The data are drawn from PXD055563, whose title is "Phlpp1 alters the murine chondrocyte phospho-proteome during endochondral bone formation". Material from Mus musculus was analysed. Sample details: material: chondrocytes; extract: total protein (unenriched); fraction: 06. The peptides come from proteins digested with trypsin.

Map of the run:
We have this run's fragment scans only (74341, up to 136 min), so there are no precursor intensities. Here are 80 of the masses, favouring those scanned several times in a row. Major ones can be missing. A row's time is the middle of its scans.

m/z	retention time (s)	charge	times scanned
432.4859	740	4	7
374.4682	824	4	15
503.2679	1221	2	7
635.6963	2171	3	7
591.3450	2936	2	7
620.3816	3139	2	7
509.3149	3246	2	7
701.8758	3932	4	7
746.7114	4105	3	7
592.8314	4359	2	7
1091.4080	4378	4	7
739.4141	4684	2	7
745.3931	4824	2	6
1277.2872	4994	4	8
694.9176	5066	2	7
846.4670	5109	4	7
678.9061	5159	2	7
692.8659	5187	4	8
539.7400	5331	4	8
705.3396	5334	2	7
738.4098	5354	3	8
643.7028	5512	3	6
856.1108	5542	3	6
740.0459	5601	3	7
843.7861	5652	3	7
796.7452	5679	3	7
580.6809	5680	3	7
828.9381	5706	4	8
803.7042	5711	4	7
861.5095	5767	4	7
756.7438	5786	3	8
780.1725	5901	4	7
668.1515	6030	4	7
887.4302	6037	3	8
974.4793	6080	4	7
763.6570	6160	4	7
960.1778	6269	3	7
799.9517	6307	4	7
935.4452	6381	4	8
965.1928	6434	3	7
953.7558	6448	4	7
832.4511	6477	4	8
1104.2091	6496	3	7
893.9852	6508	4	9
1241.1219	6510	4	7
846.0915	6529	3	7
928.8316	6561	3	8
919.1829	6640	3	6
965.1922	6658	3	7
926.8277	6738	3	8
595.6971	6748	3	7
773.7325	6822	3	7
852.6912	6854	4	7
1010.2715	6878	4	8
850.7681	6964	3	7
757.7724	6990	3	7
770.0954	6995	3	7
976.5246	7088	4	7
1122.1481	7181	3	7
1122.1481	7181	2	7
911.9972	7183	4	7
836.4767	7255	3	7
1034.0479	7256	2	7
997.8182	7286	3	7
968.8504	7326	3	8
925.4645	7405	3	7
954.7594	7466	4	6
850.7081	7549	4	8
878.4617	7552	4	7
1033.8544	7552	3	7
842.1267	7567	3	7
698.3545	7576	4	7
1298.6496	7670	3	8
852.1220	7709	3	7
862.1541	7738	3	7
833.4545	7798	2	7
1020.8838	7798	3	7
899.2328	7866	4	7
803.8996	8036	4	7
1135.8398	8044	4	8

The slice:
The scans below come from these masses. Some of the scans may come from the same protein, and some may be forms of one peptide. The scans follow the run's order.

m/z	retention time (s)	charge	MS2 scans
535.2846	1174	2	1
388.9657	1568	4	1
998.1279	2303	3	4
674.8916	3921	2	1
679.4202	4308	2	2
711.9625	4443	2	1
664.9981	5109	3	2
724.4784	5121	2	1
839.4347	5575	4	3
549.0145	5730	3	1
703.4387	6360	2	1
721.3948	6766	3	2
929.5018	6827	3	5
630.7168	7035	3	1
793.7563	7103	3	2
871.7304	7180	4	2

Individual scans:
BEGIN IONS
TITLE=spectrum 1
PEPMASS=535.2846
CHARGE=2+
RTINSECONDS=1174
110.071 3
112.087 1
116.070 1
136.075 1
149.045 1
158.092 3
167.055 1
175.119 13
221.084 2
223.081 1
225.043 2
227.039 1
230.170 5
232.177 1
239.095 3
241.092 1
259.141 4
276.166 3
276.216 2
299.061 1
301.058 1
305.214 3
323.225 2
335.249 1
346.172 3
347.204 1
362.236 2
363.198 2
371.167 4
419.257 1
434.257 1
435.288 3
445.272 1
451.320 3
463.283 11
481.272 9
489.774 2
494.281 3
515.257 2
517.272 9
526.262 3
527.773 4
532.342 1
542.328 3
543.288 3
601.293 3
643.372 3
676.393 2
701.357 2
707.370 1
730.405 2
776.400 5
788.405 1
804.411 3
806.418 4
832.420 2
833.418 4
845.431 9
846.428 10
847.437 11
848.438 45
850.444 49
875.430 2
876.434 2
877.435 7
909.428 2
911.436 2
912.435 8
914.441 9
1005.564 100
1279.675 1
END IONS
Assignments: 175.119 y1 +R, 276.166 y2 +T, 363.198 y3 +S, 362.236 b1 +[TMTpro]-G, 463.283 b2 +T, 707.370 b4 +PM[Oxidation], 158.092 y1-NH3, 259.141 y2-NH3, 346.172 y3-NH3, 543.288 y5-CH4SO, 445.272 b2-H2O, 542.328 b3-H2O, 643.372 b4-CH4SO, 730.405 b5-CH4SO, 877.435 b6-H2O, 435.288 a2, 532.342 a3, 112.087 imm R-NH3, 305.214 intact tag
Peptide: [TMTpro]-GTPM[Oxidation]STR, very likely, 90%
Protein: Nuclear pore complex protein Nup133 (Nup133, Q8R0G9)

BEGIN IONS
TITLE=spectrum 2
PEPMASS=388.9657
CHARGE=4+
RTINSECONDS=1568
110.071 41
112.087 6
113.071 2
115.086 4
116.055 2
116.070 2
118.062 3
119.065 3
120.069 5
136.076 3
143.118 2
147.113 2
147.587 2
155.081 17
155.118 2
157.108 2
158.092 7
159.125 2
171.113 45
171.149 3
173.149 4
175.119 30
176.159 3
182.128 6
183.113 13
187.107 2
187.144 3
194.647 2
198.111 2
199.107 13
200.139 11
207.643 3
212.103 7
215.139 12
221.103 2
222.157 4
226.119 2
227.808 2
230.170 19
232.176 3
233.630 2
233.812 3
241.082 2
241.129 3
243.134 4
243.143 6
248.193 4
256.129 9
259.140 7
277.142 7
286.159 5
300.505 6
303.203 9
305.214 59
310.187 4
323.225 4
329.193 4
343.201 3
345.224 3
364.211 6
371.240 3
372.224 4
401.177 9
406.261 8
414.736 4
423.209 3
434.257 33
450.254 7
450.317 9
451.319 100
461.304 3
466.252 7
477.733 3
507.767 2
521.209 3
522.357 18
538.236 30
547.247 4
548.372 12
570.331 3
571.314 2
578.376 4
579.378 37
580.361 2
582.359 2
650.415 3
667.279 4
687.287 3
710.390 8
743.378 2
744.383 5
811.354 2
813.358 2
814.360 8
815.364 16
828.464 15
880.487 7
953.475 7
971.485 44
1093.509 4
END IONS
Assignments: 451.319 y1 +K[TMTpro], 582.359 y2 +M, 434.257 b1 +[TMTpro]-E, 571.314 b2 +H, 286.159 b2²⁺, 364.211 b3²⁺ +R, 243.143 b3³⁺, 971.485 b5 +ED, 710.390 b3-NH3, 953.475 b5-H2O, 477.733 b5-NH3²⁺, 406.261 a1, 401.177 internal RED, 423.209 internal HRE, 538.236 internal HRED, 110.071 imm H, 112.087 imm R-NH3, 305.214 intact tag
Peptide: [TMTpro]-EHREDMK[TMTpro], very likely, 90%
Protein: Queuosine 5'-phosphate N-glycosylase/hydrolase (QNG1, G3X8U3)

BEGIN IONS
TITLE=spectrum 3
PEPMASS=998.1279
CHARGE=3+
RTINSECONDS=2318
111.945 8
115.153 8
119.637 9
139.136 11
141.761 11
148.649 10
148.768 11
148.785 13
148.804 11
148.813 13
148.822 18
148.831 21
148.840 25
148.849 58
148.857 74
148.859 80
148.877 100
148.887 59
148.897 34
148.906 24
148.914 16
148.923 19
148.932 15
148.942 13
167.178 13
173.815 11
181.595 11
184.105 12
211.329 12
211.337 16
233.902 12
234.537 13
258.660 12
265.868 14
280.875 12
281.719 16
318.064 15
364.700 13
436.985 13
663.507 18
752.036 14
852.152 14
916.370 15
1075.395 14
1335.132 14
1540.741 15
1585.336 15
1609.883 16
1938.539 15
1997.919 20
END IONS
Assignments: -
Peptide: no peptide assigned

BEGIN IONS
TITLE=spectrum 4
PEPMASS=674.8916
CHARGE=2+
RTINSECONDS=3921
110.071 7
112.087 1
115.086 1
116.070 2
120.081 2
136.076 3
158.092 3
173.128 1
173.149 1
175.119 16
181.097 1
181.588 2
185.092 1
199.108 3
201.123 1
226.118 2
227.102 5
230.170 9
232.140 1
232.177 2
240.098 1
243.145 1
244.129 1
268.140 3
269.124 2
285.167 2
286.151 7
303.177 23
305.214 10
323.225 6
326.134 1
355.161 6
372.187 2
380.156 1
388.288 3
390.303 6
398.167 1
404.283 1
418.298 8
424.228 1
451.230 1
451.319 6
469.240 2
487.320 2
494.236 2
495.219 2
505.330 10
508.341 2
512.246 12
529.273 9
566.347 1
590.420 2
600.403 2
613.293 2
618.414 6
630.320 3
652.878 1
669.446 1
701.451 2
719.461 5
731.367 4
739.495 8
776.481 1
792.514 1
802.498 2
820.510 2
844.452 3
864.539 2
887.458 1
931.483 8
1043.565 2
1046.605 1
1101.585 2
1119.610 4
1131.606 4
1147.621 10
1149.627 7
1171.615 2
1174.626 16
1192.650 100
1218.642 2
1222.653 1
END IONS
Assignments: 175.119 y1 +R, 303.177 y2 +Q, 529.273 y4 +PE, 630.320 y5 +T, 731.367 y6 +T, 844.452 y7 +I, 931.483 y8 +S, 418.298 b1 +[TMTpro]-L, 505.330 b2 +S, 618.414 b3 +I, 719.461 b4 +T, 820.510 b5 +T, 1046.605 b7 +PE, 158.092 y1-NH3, 285.167 y2-H2O, 286.151 y2-NH3, 512.246 y4-NH3, 613.293 y5-NH3, 487.320 b2-H2O, 600.403 b3-H2O, 701.451 b4-H2O, 802.498 b5-H2O, 390.303 a1, 590.420 a3, 792.514 a5, 355.161 internal PEQ, 112.087 imm R-NH3, 305.214 intact tag
Peptide: [TMTpro]-LSITTPEQR, near certain, 99%
Protein: Coxsackievirus and adenovirus receptor homolog (Cxadr, P97792)

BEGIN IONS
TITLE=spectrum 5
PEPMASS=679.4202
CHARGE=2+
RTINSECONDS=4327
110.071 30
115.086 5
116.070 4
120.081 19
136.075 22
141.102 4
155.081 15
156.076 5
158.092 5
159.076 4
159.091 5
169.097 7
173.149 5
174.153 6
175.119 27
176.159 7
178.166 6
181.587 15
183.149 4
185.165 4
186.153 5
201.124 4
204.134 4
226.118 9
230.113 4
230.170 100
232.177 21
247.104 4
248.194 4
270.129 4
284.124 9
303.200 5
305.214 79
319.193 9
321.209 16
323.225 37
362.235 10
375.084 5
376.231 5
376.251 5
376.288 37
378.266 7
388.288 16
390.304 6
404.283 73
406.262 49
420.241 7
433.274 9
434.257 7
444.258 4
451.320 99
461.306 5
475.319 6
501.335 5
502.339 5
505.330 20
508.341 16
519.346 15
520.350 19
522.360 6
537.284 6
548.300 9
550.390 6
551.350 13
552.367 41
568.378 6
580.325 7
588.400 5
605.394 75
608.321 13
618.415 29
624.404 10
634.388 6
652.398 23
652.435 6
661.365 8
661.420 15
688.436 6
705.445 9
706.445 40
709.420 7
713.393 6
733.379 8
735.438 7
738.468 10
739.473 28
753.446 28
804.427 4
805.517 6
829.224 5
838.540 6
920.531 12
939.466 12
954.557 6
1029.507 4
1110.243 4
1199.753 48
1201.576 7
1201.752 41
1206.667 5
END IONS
Assignments: 451.320 y1 +K[TMTpro], 508.341 y2 +G, 605.394 y3 +P, 706.445 y4 +T, 954.557 y6 +TF, 404.283 b1 +[TMTpro]-V, 505.330 b2 +T, 652.398 b3 +F, 753.446 b4 +T, 688.436 y4-H2O, 634.388 b3-H2O, 735.438 b4-H2O, 376.288 a1, 624.404 a3, 120.081 imm F, 305.214 intact tag
Peptide: [TMTpro]-VTFTPGK[TMTpro], near certain, 99%
Protein: Mitochondrial inner membrane m-AAA protease component AFG3L2 (Afg3l2, Q8JZQ2)

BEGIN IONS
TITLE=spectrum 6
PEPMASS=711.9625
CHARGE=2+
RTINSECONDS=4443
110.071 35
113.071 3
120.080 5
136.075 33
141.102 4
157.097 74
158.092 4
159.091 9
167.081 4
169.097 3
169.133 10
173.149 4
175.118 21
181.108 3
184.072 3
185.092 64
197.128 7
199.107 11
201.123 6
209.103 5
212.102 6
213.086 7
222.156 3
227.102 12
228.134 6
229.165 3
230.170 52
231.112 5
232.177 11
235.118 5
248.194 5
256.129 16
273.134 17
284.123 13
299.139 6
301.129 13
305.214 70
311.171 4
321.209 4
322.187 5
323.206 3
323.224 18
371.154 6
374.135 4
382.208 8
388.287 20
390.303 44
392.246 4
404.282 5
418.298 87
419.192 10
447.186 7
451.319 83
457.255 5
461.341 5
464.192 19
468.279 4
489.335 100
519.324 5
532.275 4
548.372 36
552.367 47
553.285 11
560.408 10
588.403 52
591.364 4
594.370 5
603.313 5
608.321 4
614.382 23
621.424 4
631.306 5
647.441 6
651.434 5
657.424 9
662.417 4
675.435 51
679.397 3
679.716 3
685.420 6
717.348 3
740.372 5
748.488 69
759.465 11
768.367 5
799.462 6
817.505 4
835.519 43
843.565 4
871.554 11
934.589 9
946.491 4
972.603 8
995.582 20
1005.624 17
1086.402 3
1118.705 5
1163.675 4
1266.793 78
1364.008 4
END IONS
Assignments: 451.319 y1 +K[TMTpro], 552.367 y2 +T, 651.434 y3 +V, 748.488 y4 +P, 835.519 y5 +S, 934.589 y6 +V, 1005.624 y7 +A, 418.298 b1 +[TMTpro]-I, 489.335 b2 +A, 588.403 b3 +V, 675.435 b4 +S, 871.554 b6 +PV, 972.603 b7 +T, 817.505 y5-H2O, 657.424 b4-H2O, 390.303 a1, 461.341 a2, 560.408 a3, 647.441 a4, 843.565 a6, 157.097 internal SP-CO, 167.081 internal SP-H2O, 169.133 internal PV-CO, 185.092 internal SP, 197.128 internal PV, 201.123 internal VT, 305.214 intact tag
Peptide: [TMTpro]-IAVSPVTK[TMTpro], near certain, 99%
Protein: Nuclear pore complex protein Nup133 (Nup133, Q8R0G9)

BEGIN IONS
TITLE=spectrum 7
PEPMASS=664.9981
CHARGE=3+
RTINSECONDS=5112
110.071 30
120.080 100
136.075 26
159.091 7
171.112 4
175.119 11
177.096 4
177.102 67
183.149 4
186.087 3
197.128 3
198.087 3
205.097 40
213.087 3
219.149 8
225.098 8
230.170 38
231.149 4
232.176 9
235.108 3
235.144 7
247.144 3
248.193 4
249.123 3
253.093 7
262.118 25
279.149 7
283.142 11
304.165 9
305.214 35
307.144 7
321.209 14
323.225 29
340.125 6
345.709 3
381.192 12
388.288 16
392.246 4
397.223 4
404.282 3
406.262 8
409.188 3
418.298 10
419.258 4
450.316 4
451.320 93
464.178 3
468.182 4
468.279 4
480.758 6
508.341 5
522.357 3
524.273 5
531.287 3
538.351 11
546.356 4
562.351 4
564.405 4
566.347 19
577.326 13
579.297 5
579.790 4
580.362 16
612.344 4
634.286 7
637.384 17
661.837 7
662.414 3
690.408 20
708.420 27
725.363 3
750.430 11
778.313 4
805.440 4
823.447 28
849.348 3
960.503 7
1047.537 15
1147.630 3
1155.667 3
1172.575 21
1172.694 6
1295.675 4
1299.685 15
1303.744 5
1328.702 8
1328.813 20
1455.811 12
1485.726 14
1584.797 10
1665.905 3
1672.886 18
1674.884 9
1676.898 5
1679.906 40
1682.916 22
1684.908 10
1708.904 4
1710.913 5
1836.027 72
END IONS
Assignments: 451.320 y1 +K[TMTpro], 566.347 y2 +D, 637.384 y3 +A, 708.420 y4 +A, 823.447 y5 +D, 960.503 y6 +H, 480.758 y6²⁺, 1047.537 y7 +S, 524.273 y7²⁺, 661.837 y9²⁺ +FQ, 1485.726 y10 +Y, 1584.797 y11 +V, 205.097 b2 +GF, 262.118 b3 +G, 409.188 b4 +F, 690.408 y4-H2O, 345.709 y4-H2O²⁺, 805.440 y5-H2O, 579.297 y8-H2O²⁺, 579.790 y8-NH3²⁺, 634.286 b11-H2O²⁺, 177.102 a2, 381.192 a4, 219.149 internal FV-CO, 225.098 internal SH, 247.144 internal FV, 253.093 internal HD, 304.165 internal GFV, 340.125 internal SHD, 468.182 internal QSHD, 110.071 imm H, 120.080 imm F, 136.075 imm Y, 305.214 intact tag
Peptide: GFGFVYFQSHDAADK[TMTpro], near certain, 99%
Protein: Heterogeneous nuclear ribonucleoprotein A0 (Hnrnpa0, Q9CX86)

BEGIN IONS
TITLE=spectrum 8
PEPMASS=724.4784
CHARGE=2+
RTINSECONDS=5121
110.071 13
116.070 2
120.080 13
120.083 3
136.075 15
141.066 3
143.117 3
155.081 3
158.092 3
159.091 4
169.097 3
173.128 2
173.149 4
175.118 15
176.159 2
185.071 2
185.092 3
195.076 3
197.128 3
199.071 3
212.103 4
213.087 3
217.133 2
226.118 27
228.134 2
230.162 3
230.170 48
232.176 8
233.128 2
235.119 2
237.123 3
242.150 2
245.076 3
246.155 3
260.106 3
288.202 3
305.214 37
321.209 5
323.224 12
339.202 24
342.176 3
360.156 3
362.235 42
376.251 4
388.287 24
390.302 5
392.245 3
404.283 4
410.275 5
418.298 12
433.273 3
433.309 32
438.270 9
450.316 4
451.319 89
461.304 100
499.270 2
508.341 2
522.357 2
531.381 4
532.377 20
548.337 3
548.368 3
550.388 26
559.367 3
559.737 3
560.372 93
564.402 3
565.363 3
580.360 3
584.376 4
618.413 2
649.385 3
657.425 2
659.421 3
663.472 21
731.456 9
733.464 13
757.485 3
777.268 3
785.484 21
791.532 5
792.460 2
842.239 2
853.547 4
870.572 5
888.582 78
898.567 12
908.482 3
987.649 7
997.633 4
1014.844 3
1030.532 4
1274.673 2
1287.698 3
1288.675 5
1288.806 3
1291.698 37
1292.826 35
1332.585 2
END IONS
Assignments: 451.319 y1 +K[TMTpro], 550.388 y2 +V, 663.472 y3 +L, 791.532 y4 +Q, 888.582 y5 +P, 987.649 y6 +V, 362.235 b1 +[TMTpro]-G, 461.304 b2 +V, 560.372 b3 +V, 657.425 b4 +P, 785.484 b5 +Q, 898.567 b6 +L, 997.633 b7 +V, 433.309 a2, 532.377 a3, 757.485 a5, 870.572 a6, 197.128 internal VP, 226.118 internal PQ, 242.150 internal QL, 339.202 internal PQL, 438.270 internal VPQL, 305.214 intact tag
Peptide: [TMTpro]-GVVPQLVK[TMTpro], near certain, 99%
Protein: Importin subunit alpha-1 (Kpna2, P52293)

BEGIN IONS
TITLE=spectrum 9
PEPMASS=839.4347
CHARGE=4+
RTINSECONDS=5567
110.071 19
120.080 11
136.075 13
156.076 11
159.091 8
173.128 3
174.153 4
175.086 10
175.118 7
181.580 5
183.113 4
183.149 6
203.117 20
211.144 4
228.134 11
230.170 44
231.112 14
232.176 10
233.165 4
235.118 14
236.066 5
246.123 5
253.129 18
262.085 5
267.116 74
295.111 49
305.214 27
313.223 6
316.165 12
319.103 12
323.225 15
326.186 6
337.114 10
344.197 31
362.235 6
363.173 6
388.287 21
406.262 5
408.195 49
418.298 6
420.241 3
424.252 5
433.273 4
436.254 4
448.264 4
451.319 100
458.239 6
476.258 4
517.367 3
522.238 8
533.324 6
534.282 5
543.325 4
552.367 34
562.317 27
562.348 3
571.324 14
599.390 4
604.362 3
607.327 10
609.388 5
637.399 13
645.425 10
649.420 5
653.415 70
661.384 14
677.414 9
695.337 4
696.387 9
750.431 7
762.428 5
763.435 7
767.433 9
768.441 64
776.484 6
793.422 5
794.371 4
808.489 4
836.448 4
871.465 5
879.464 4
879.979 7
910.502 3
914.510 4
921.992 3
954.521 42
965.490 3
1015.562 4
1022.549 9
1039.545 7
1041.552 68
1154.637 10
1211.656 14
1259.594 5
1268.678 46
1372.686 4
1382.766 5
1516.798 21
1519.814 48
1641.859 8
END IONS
Assignments: -
Peptide: none found

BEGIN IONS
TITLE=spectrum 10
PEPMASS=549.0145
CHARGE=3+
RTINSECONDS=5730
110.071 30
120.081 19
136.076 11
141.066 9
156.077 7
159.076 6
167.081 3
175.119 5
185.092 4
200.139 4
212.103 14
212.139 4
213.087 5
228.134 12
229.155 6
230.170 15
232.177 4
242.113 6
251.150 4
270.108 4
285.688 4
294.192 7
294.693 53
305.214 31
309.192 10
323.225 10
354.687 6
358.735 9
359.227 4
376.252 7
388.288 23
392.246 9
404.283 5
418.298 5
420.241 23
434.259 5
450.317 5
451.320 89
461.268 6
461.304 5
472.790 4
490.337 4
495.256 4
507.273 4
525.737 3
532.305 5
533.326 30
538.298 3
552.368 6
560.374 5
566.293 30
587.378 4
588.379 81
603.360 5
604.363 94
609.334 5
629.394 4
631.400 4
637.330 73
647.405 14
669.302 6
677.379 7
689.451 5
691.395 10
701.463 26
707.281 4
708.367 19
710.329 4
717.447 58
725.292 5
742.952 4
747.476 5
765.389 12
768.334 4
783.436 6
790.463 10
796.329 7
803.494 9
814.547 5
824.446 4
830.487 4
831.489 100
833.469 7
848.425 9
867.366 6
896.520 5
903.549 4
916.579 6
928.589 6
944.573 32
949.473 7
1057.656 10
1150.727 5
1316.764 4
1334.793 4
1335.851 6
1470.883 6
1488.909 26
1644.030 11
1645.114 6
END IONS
Assignments: 451.320 y1 +K[TMTpro], 588.379 y2 +H, 294.693 y2²⁺, 701.463 y3 +L, 814.547 y4 +L, 928.589 y5 +N, 420.241 b1 +[TMTpro]-D, 533.326 b2 +L, 604.363 b3 +A, 717.447 b4 +L, 831.489 b5 +N, 944.573 b6 +L, 1057.656 b7 +L, 392.246 a1, 689.451 a4, 803.494 a5, 916.579 a6, 200.139 internal LN-CO, 228.134 internal LN, 251.150 internal LH, 110.071 imm H, 305.214 intact tag
Peptide: [TMTpro]-DLALNLLHK[TMTpro], near certain, 99%
Protein: Apoptosis-enhancing nuclease (Aen, Q9CZI9)

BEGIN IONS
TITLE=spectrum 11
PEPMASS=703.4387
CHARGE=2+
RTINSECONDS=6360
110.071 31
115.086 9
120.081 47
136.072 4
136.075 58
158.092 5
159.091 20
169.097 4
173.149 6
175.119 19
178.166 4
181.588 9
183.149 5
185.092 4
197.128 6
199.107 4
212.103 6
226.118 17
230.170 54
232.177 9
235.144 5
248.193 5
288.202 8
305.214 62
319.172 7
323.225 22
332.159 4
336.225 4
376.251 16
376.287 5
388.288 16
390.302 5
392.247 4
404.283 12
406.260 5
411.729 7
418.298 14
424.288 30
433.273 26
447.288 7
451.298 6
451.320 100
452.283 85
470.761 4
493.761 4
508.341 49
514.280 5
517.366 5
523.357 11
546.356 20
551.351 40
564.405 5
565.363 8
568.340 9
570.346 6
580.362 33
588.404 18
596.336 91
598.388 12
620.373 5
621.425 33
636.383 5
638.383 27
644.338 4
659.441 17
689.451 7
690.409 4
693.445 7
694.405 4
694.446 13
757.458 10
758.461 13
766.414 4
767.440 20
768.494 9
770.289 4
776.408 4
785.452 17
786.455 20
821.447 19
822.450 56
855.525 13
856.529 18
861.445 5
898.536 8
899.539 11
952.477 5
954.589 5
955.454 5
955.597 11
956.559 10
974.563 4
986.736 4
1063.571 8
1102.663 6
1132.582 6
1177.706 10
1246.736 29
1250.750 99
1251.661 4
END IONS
Assignments: 451.320 y1 +K[TMTpro], 508.341 y2 +G, 621.425 y3 +L, 768.494 y4 +F, 855.525 y5 +S, 954.589 y6 +V, 452.283 b1 +[TMTpro]-F, 551.351 b2 +V, 638.383 b3 +S, 785.452 b4 +F, 898.536 b5 +L, 620.373 b3-H2O, 767.440 b4-H2O, 424.288 a1, 523.357 a2, 757.458 a4, 120.081 imm F, 305.214 intact tag
Peptide: [TMTpro]-FVSFLGK[TMTpro], near certain, 99%
Protein: Importin subunit alpha-1 (Kpna2, P52293)

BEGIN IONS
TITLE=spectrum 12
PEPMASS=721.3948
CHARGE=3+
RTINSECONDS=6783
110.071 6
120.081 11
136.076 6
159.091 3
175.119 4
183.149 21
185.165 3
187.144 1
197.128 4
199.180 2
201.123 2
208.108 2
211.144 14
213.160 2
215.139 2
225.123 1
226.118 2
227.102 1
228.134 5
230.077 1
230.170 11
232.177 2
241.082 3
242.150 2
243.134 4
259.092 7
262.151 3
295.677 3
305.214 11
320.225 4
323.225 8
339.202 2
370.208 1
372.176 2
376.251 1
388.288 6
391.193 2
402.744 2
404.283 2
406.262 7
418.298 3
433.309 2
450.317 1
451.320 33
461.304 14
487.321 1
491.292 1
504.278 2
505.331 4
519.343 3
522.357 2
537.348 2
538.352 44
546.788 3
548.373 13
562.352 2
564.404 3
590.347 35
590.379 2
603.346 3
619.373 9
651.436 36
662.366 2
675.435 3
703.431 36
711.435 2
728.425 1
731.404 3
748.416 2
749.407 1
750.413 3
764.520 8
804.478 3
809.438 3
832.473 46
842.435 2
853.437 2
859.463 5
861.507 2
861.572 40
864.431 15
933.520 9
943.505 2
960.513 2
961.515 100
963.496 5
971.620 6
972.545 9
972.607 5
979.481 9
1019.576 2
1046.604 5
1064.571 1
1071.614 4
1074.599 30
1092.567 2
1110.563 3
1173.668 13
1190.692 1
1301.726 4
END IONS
Assignments: 451.320 y1 +K[TMTpro], 548.373 y2 +P, 711.435 y3 +Y, 406.262 b1 +[TMTpro]-T, 519.343 b2 +L, 749.407 b4 +DD, 864.431 b5 +D, 963.496 b6 +V, 1110.563 b7 +F, 433.309 y1-H2O, 120.081 imm F, 136.076 imm Y, 305.214 intact tag
Peptide: [TMTpro]-TLDDDVFMPLYPK[TMTpro], very likely, 90%
Protein: PAX3- and PAX7-binding protein 1 (Paxbp1, P58501)

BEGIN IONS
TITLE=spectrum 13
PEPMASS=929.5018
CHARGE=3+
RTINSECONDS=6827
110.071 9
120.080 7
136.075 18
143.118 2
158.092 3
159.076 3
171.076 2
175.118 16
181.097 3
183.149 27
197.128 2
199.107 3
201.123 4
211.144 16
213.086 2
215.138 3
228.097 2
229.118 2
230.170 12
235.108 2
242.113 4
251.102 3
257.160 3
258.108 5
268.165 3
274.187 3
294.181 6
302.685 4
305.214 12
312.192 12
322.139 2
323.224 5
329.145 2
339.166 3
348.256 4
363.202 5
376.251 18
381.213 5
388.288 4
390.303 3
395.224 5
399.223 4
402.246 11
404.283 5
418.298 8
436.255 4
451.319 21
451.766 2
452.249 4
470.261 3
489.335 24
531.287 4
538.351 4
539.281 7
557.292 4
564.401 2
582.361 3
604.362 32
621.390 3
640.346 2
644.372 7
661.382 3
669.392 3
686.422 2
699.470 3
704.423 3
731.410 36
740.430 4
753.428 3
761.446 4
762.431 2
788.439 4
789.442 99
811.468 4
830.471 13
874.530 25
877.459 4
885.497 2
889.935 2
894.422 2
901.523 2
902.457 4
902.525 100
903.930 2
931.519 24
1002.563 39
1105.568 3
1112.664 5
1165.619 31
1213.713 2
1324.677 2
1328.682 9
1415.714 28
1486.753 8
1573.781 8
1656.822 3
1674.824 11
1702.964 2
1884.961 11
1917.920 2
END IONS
Assignments: 175.118 y1 +R, 274.187 y2 +V, 402.246 y3 +Q, 531.287 y4 +E, 644.372 y5 +L, 731.410 y6 +S, 830.471 y7 +V, 931.519 y8 +T, 1002.563 y9 +A, 1165.619 y10 +Y, 1328.682 y11 +Y, 1415.714 y12 +S, 1486.753 y13 +A, 1573.781 y14 +S, 1674.824 y15 +T, 1884.961 y17 +PI, 376.251 b1 +[TMTpro]-A, 489.335 b2 +L, 604.362 b3 +D, 789.442 b5 +QG, 902.525 b6 +I, 1112.664 b8 +PI, 1213.713 b9 +T, 158.092 y1-NH3, 257.160 y2-NH3, 1656.822 y15-H2O, 885.497 b6-NH3, 348.256 a1, 761.446 a5, 874.530 a6, 159.076 internal SA, 183.149 internal IP-CO, 197.128 internal IT-H2O, 201.123 internal TV, 211.144 internal IP, 215.138 internal IT, 229.118 internal LD, 235.108 internal YA, 251.102 internal SY, 258.108 internal EQ, 268.165 internal GIP, 294.181 internal PIT-H2O, 312.192 internal PIT, 322.139 internal ASY, 399.223 internal PITS, 470.261 internal LEQV, 557.292 internal PITSAS, 136.075 imm Y, 305.214 intact tag
Peptide: [TMTpro]-ALDQGIPITSASYYATVSLEQVR, near certain, 98%
Protein: Queuosine 5'-phosphate N-glycosylase/hydrolase (QNG1, G3X8U3)

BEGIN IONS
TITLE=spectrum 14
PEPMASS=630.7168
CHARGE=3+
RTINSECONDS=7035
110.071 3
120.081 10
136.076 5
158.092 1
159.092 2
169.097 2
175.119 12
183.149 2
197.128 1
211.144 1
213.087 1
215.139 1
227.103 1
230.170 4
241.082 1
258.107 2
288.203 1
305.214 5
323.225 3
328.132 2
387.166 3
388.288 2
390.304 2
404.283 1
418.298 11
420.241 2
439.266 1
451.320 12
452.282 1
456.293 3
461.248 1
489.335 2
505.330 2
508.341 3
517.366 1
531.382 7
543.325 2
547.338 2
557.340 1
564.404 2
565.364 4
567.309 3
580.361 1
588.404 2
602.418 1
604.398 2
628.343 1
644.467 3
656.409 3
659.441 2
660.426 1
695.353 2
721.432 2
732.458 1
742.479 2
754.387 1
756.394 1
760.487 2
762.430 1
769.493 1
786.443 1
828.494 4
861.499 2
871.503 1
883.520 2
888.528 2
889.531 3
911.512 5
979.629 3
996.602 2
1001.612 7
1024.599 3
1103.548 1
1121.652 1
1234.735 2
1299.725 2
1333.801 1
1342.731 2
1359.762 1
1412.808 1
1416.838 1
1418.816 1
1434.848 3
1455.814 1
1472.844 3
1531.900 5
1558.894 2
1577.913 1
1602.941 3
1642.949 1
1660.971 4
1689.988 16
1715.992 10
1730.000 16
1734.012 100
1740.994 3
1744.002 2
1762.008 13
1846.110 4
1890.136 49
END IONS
Assignments: 175.119 y1 +R, 288.203 y2 +L, 456.293 y4 +PA, 557.340 y5 +T, 656.409 y6 +V, 769.493 y7 +I, 979.629 y9 +LP, 1359.762 y13, 1472.844 y14 +L, 418.298 b1 +[TMTpro]-L, 531.382 b2 +L, 588.404 b3 +G, 659.441 b4 +A, 760.487 b5 +T, 911.512 b6 +E[Cation:Na], 1024.599 b7 +L, 1121.652 b8 +P, 1234.735 b9 +I, 1333.801 b10 +V, 1434.848 b11 +T, 1531.900 b12 +P, 1602.941 b13 +A, 158.092 y1-NH3, 439.266 y4-NH3, 1342.731 y13-NH3, 1455.814 y14-NH3, 742.479 b5-H2O, 1416.838 b11-H2O, 390.304 a1, 883.520 a6, 996.602 a7, 1890.136 prec, 305.214 intact tag
Peptide: [TMTpro]-LLGATELPIVTPALR + a sodium ion in place of a proton (+21.982 Da) (site open), very likely, 90%
Protein: Importin subunit alpha-1 (Kpna2, P52293)

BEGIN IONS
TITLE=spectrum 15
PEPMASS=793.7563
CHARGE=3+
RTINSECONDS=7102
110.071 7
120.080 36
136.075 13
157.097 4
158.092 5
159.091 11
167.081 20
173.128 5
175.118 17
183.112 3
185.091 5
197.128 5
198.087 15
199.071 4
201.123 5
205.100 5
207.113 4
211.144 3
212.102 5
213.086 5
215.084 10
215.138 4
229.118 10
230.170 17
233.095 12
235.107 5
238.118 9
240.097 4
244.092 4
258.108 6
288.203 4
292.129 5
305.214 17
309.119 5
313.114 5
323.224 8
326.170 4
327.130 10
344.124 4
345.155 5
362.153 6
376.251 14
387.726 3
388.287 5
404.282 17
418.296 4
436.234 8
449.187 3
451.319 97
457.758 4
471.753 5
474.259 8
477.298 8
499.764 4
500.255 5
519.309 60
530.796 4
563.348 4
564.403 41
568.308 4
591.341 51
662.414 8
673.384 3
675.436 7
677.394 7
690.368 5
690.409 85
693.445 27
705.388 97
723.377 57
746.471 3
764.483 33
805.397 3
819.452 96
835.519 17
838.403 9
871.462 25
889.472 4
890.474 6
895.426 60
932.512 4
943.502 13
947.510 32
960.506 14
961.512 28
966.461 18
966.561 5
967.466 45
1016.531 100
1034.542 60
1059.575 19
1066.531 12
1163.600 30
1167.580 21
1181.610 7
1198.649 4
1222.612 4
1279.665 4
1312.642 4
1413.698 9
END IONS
Assignments: 451.319 y1 +K[TMTpro], 564.403 y2 +I, 693.445 y3 +E, 764.483 y4 +A, 835.519 y5 +A, 966.561 y6 +M, 1198.649 y8 +MT, 376.251 b1 +[TMTpro]-A, 477.298 b2 +T, 591.341 b3 +N, 690.409 b4 +V, 819.452 b5 +E, 947.510 b6 +Q, 1034.542 b7 +S, 1181.610 b8 +F, 1312.642 b9 +M, 1413.698 b10 +T, 675.436 y3-H2O, 746.471 y4-H2O, 673.384 b4-NH3, 1016.531 b7-H2O, 1163.600 b8-H2O, 563.348 a3, 662.414 a4, 201.123 internal VE-CO, 205.100 internal MT-CO, 207.113 internal SF-CO, 215.084 internal MT-H2O, 229.118 internal VE, 233.095 internal MT, 235.107 internal SF, 240.097 internal EQ-H2O, 258.108 internal EQ, 120.080 imm F, 305.214 intact tag
Peptide: [TMTpro]-ATNVEQSFMTMAAEIK[TMTpro], near certain, 99%
Protein: Ras-related protein Rab-1A (Rab1a, P62821)

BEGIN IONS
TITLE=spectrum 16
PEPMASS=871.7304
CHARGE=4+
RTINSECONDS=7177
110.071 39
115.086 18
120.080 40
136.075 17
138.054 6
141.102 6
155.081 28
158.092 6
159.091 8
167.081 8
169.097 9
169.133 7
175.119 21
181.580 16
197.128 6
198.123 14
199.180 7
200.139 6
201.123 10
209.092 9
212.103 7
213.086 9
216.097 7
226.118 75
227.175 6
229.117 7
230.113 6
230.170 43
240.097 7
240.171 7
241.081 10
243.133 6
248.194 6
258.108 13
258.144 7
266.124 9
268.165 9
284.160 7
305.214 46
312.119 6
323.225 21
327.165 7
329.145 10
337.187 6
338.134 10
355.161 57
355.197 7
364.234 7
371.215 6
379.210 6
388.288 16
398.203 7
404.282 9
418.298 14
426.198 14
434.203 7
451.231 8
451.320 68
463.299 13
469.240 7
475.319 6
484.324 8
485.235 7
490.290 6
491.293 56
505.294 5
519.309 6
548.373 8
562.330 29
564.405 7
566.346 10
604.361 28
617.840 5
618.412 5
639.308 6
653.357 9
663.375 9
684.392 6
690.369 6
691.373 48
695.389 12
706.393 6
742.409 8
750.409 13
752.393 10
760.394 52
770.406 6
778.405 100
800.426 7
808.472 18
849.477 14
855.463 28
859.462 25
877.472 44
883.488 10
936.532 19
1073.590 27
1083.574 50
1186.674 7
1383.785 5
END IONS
Assignments: 451.320 y1 +K[TMTpro], 566.346 y2 +D, 695.389 y3 +E, 808.472 y4 +L, 936.532 y5 +Q, 1073.590 y6 +H, 1186.674 y7 +L, 491.293 b1 +[TMTpro]-W, 562.330 b2 +A, 691.373 b3 +E, 778.405 b4 +S, 877.472 b5 +V, 760.394 b4-H2O, 859.462 b5-H2O, 463.299 a1, 663.375 a3, 750.409 a4, 849.477 a5, 226.118 internal APG, 258.144 internal GLS, 268.165 internal PGL, 284.160 internal SVP, 329.145 internal QEA, 355.161 internal PQE, 355.197 internal PGLS, 364.234 internal ILH, 379.210 internal LHQ, 426.198 internal PQEA, 469.240 internal PGLSN, 110.071 imm H, 159.091 imm W, 305.214 intact tag
Peptide: [TMTpro]-WAESVPQEAPGLSNTSLIILHQLEDK[TMTpro], very likely, 90%
Protein: Nuclear pore complex protein Nup133 (Nup133, Q8R0G9)

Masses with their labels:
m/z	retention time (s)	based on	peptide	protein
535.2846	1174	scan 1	[TMTpro]-GTPM[Oxidation]STR	Nup133
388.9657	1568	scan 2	[TMTpro]-EHREDMK[TMTpro]	QNG1
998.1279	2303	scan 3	not assigned	-
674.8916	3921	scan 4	[TMTpro]-LSITTPEQR	Cxadr
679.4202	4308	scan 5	[TMTpro]-VTFTPGK[TMTpro]	Afg3l2
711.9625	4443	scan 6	[TMTpro]-IAVSPVTK[TMTpro]	Nup133
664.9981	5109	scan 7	GFGFVYFQSHDAADK[TMTpro]	Hnrnpa0
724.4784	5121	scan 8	[TMTpro]-GVVPQLVK[TMTpro]	Kpna2
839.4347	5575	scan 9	not assigned	-
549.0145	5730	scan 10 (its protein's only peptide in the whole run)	[TMTpro]-DLALNLLHK[TMTpro]	Aen (rests on one peptide)
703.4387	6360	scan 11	[TMTpro]-FVSFLGK[TMTpro]	Kpna2
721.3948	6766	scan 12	[TMTpro]-TLDDDVFMPLYPK[TMTpro]	Paxbp1
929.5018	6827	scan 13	[TMTpro]-ALDQGIPITSASYYATVSLEQVR	QNG1
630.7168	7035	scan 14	[TMTpro]-LLGATELPIVTPALR plus a sodium ion in place of a proton (+21.982 Da), site not determined	Kpna2
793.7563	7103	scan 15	[TMTpro]-ATNVEQSFMTMAAEIK[TMTpro]	Rab1a
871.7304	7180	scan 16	[TMTpro]-WAESVPQEAPGLSNTSLIILHQLEDK[TMTpro]	Nup133

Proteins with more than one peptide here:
- Scans 1, 6 and 16: 3 peptides of Nuclear pore complex protein Nup133 (Nup133, Q8R0G9). These scans cover residues 127-134, 578-603 and 630-636 of its 1155 residues.
- Scans 2 and 13: 2 peptides of Queuosine 5'-phosphate N-glycosylase/hydrolase (QNG1, G3X8U3). These scans cover residues 107-129 and 320-326 of its 338 residues.
- Scans 8, 11 and 14: 3 peptides of Importin subunit alpha-1 (Kpna2, P52293). These scans cover residues 124-130 and 293-315 of its 529 residues.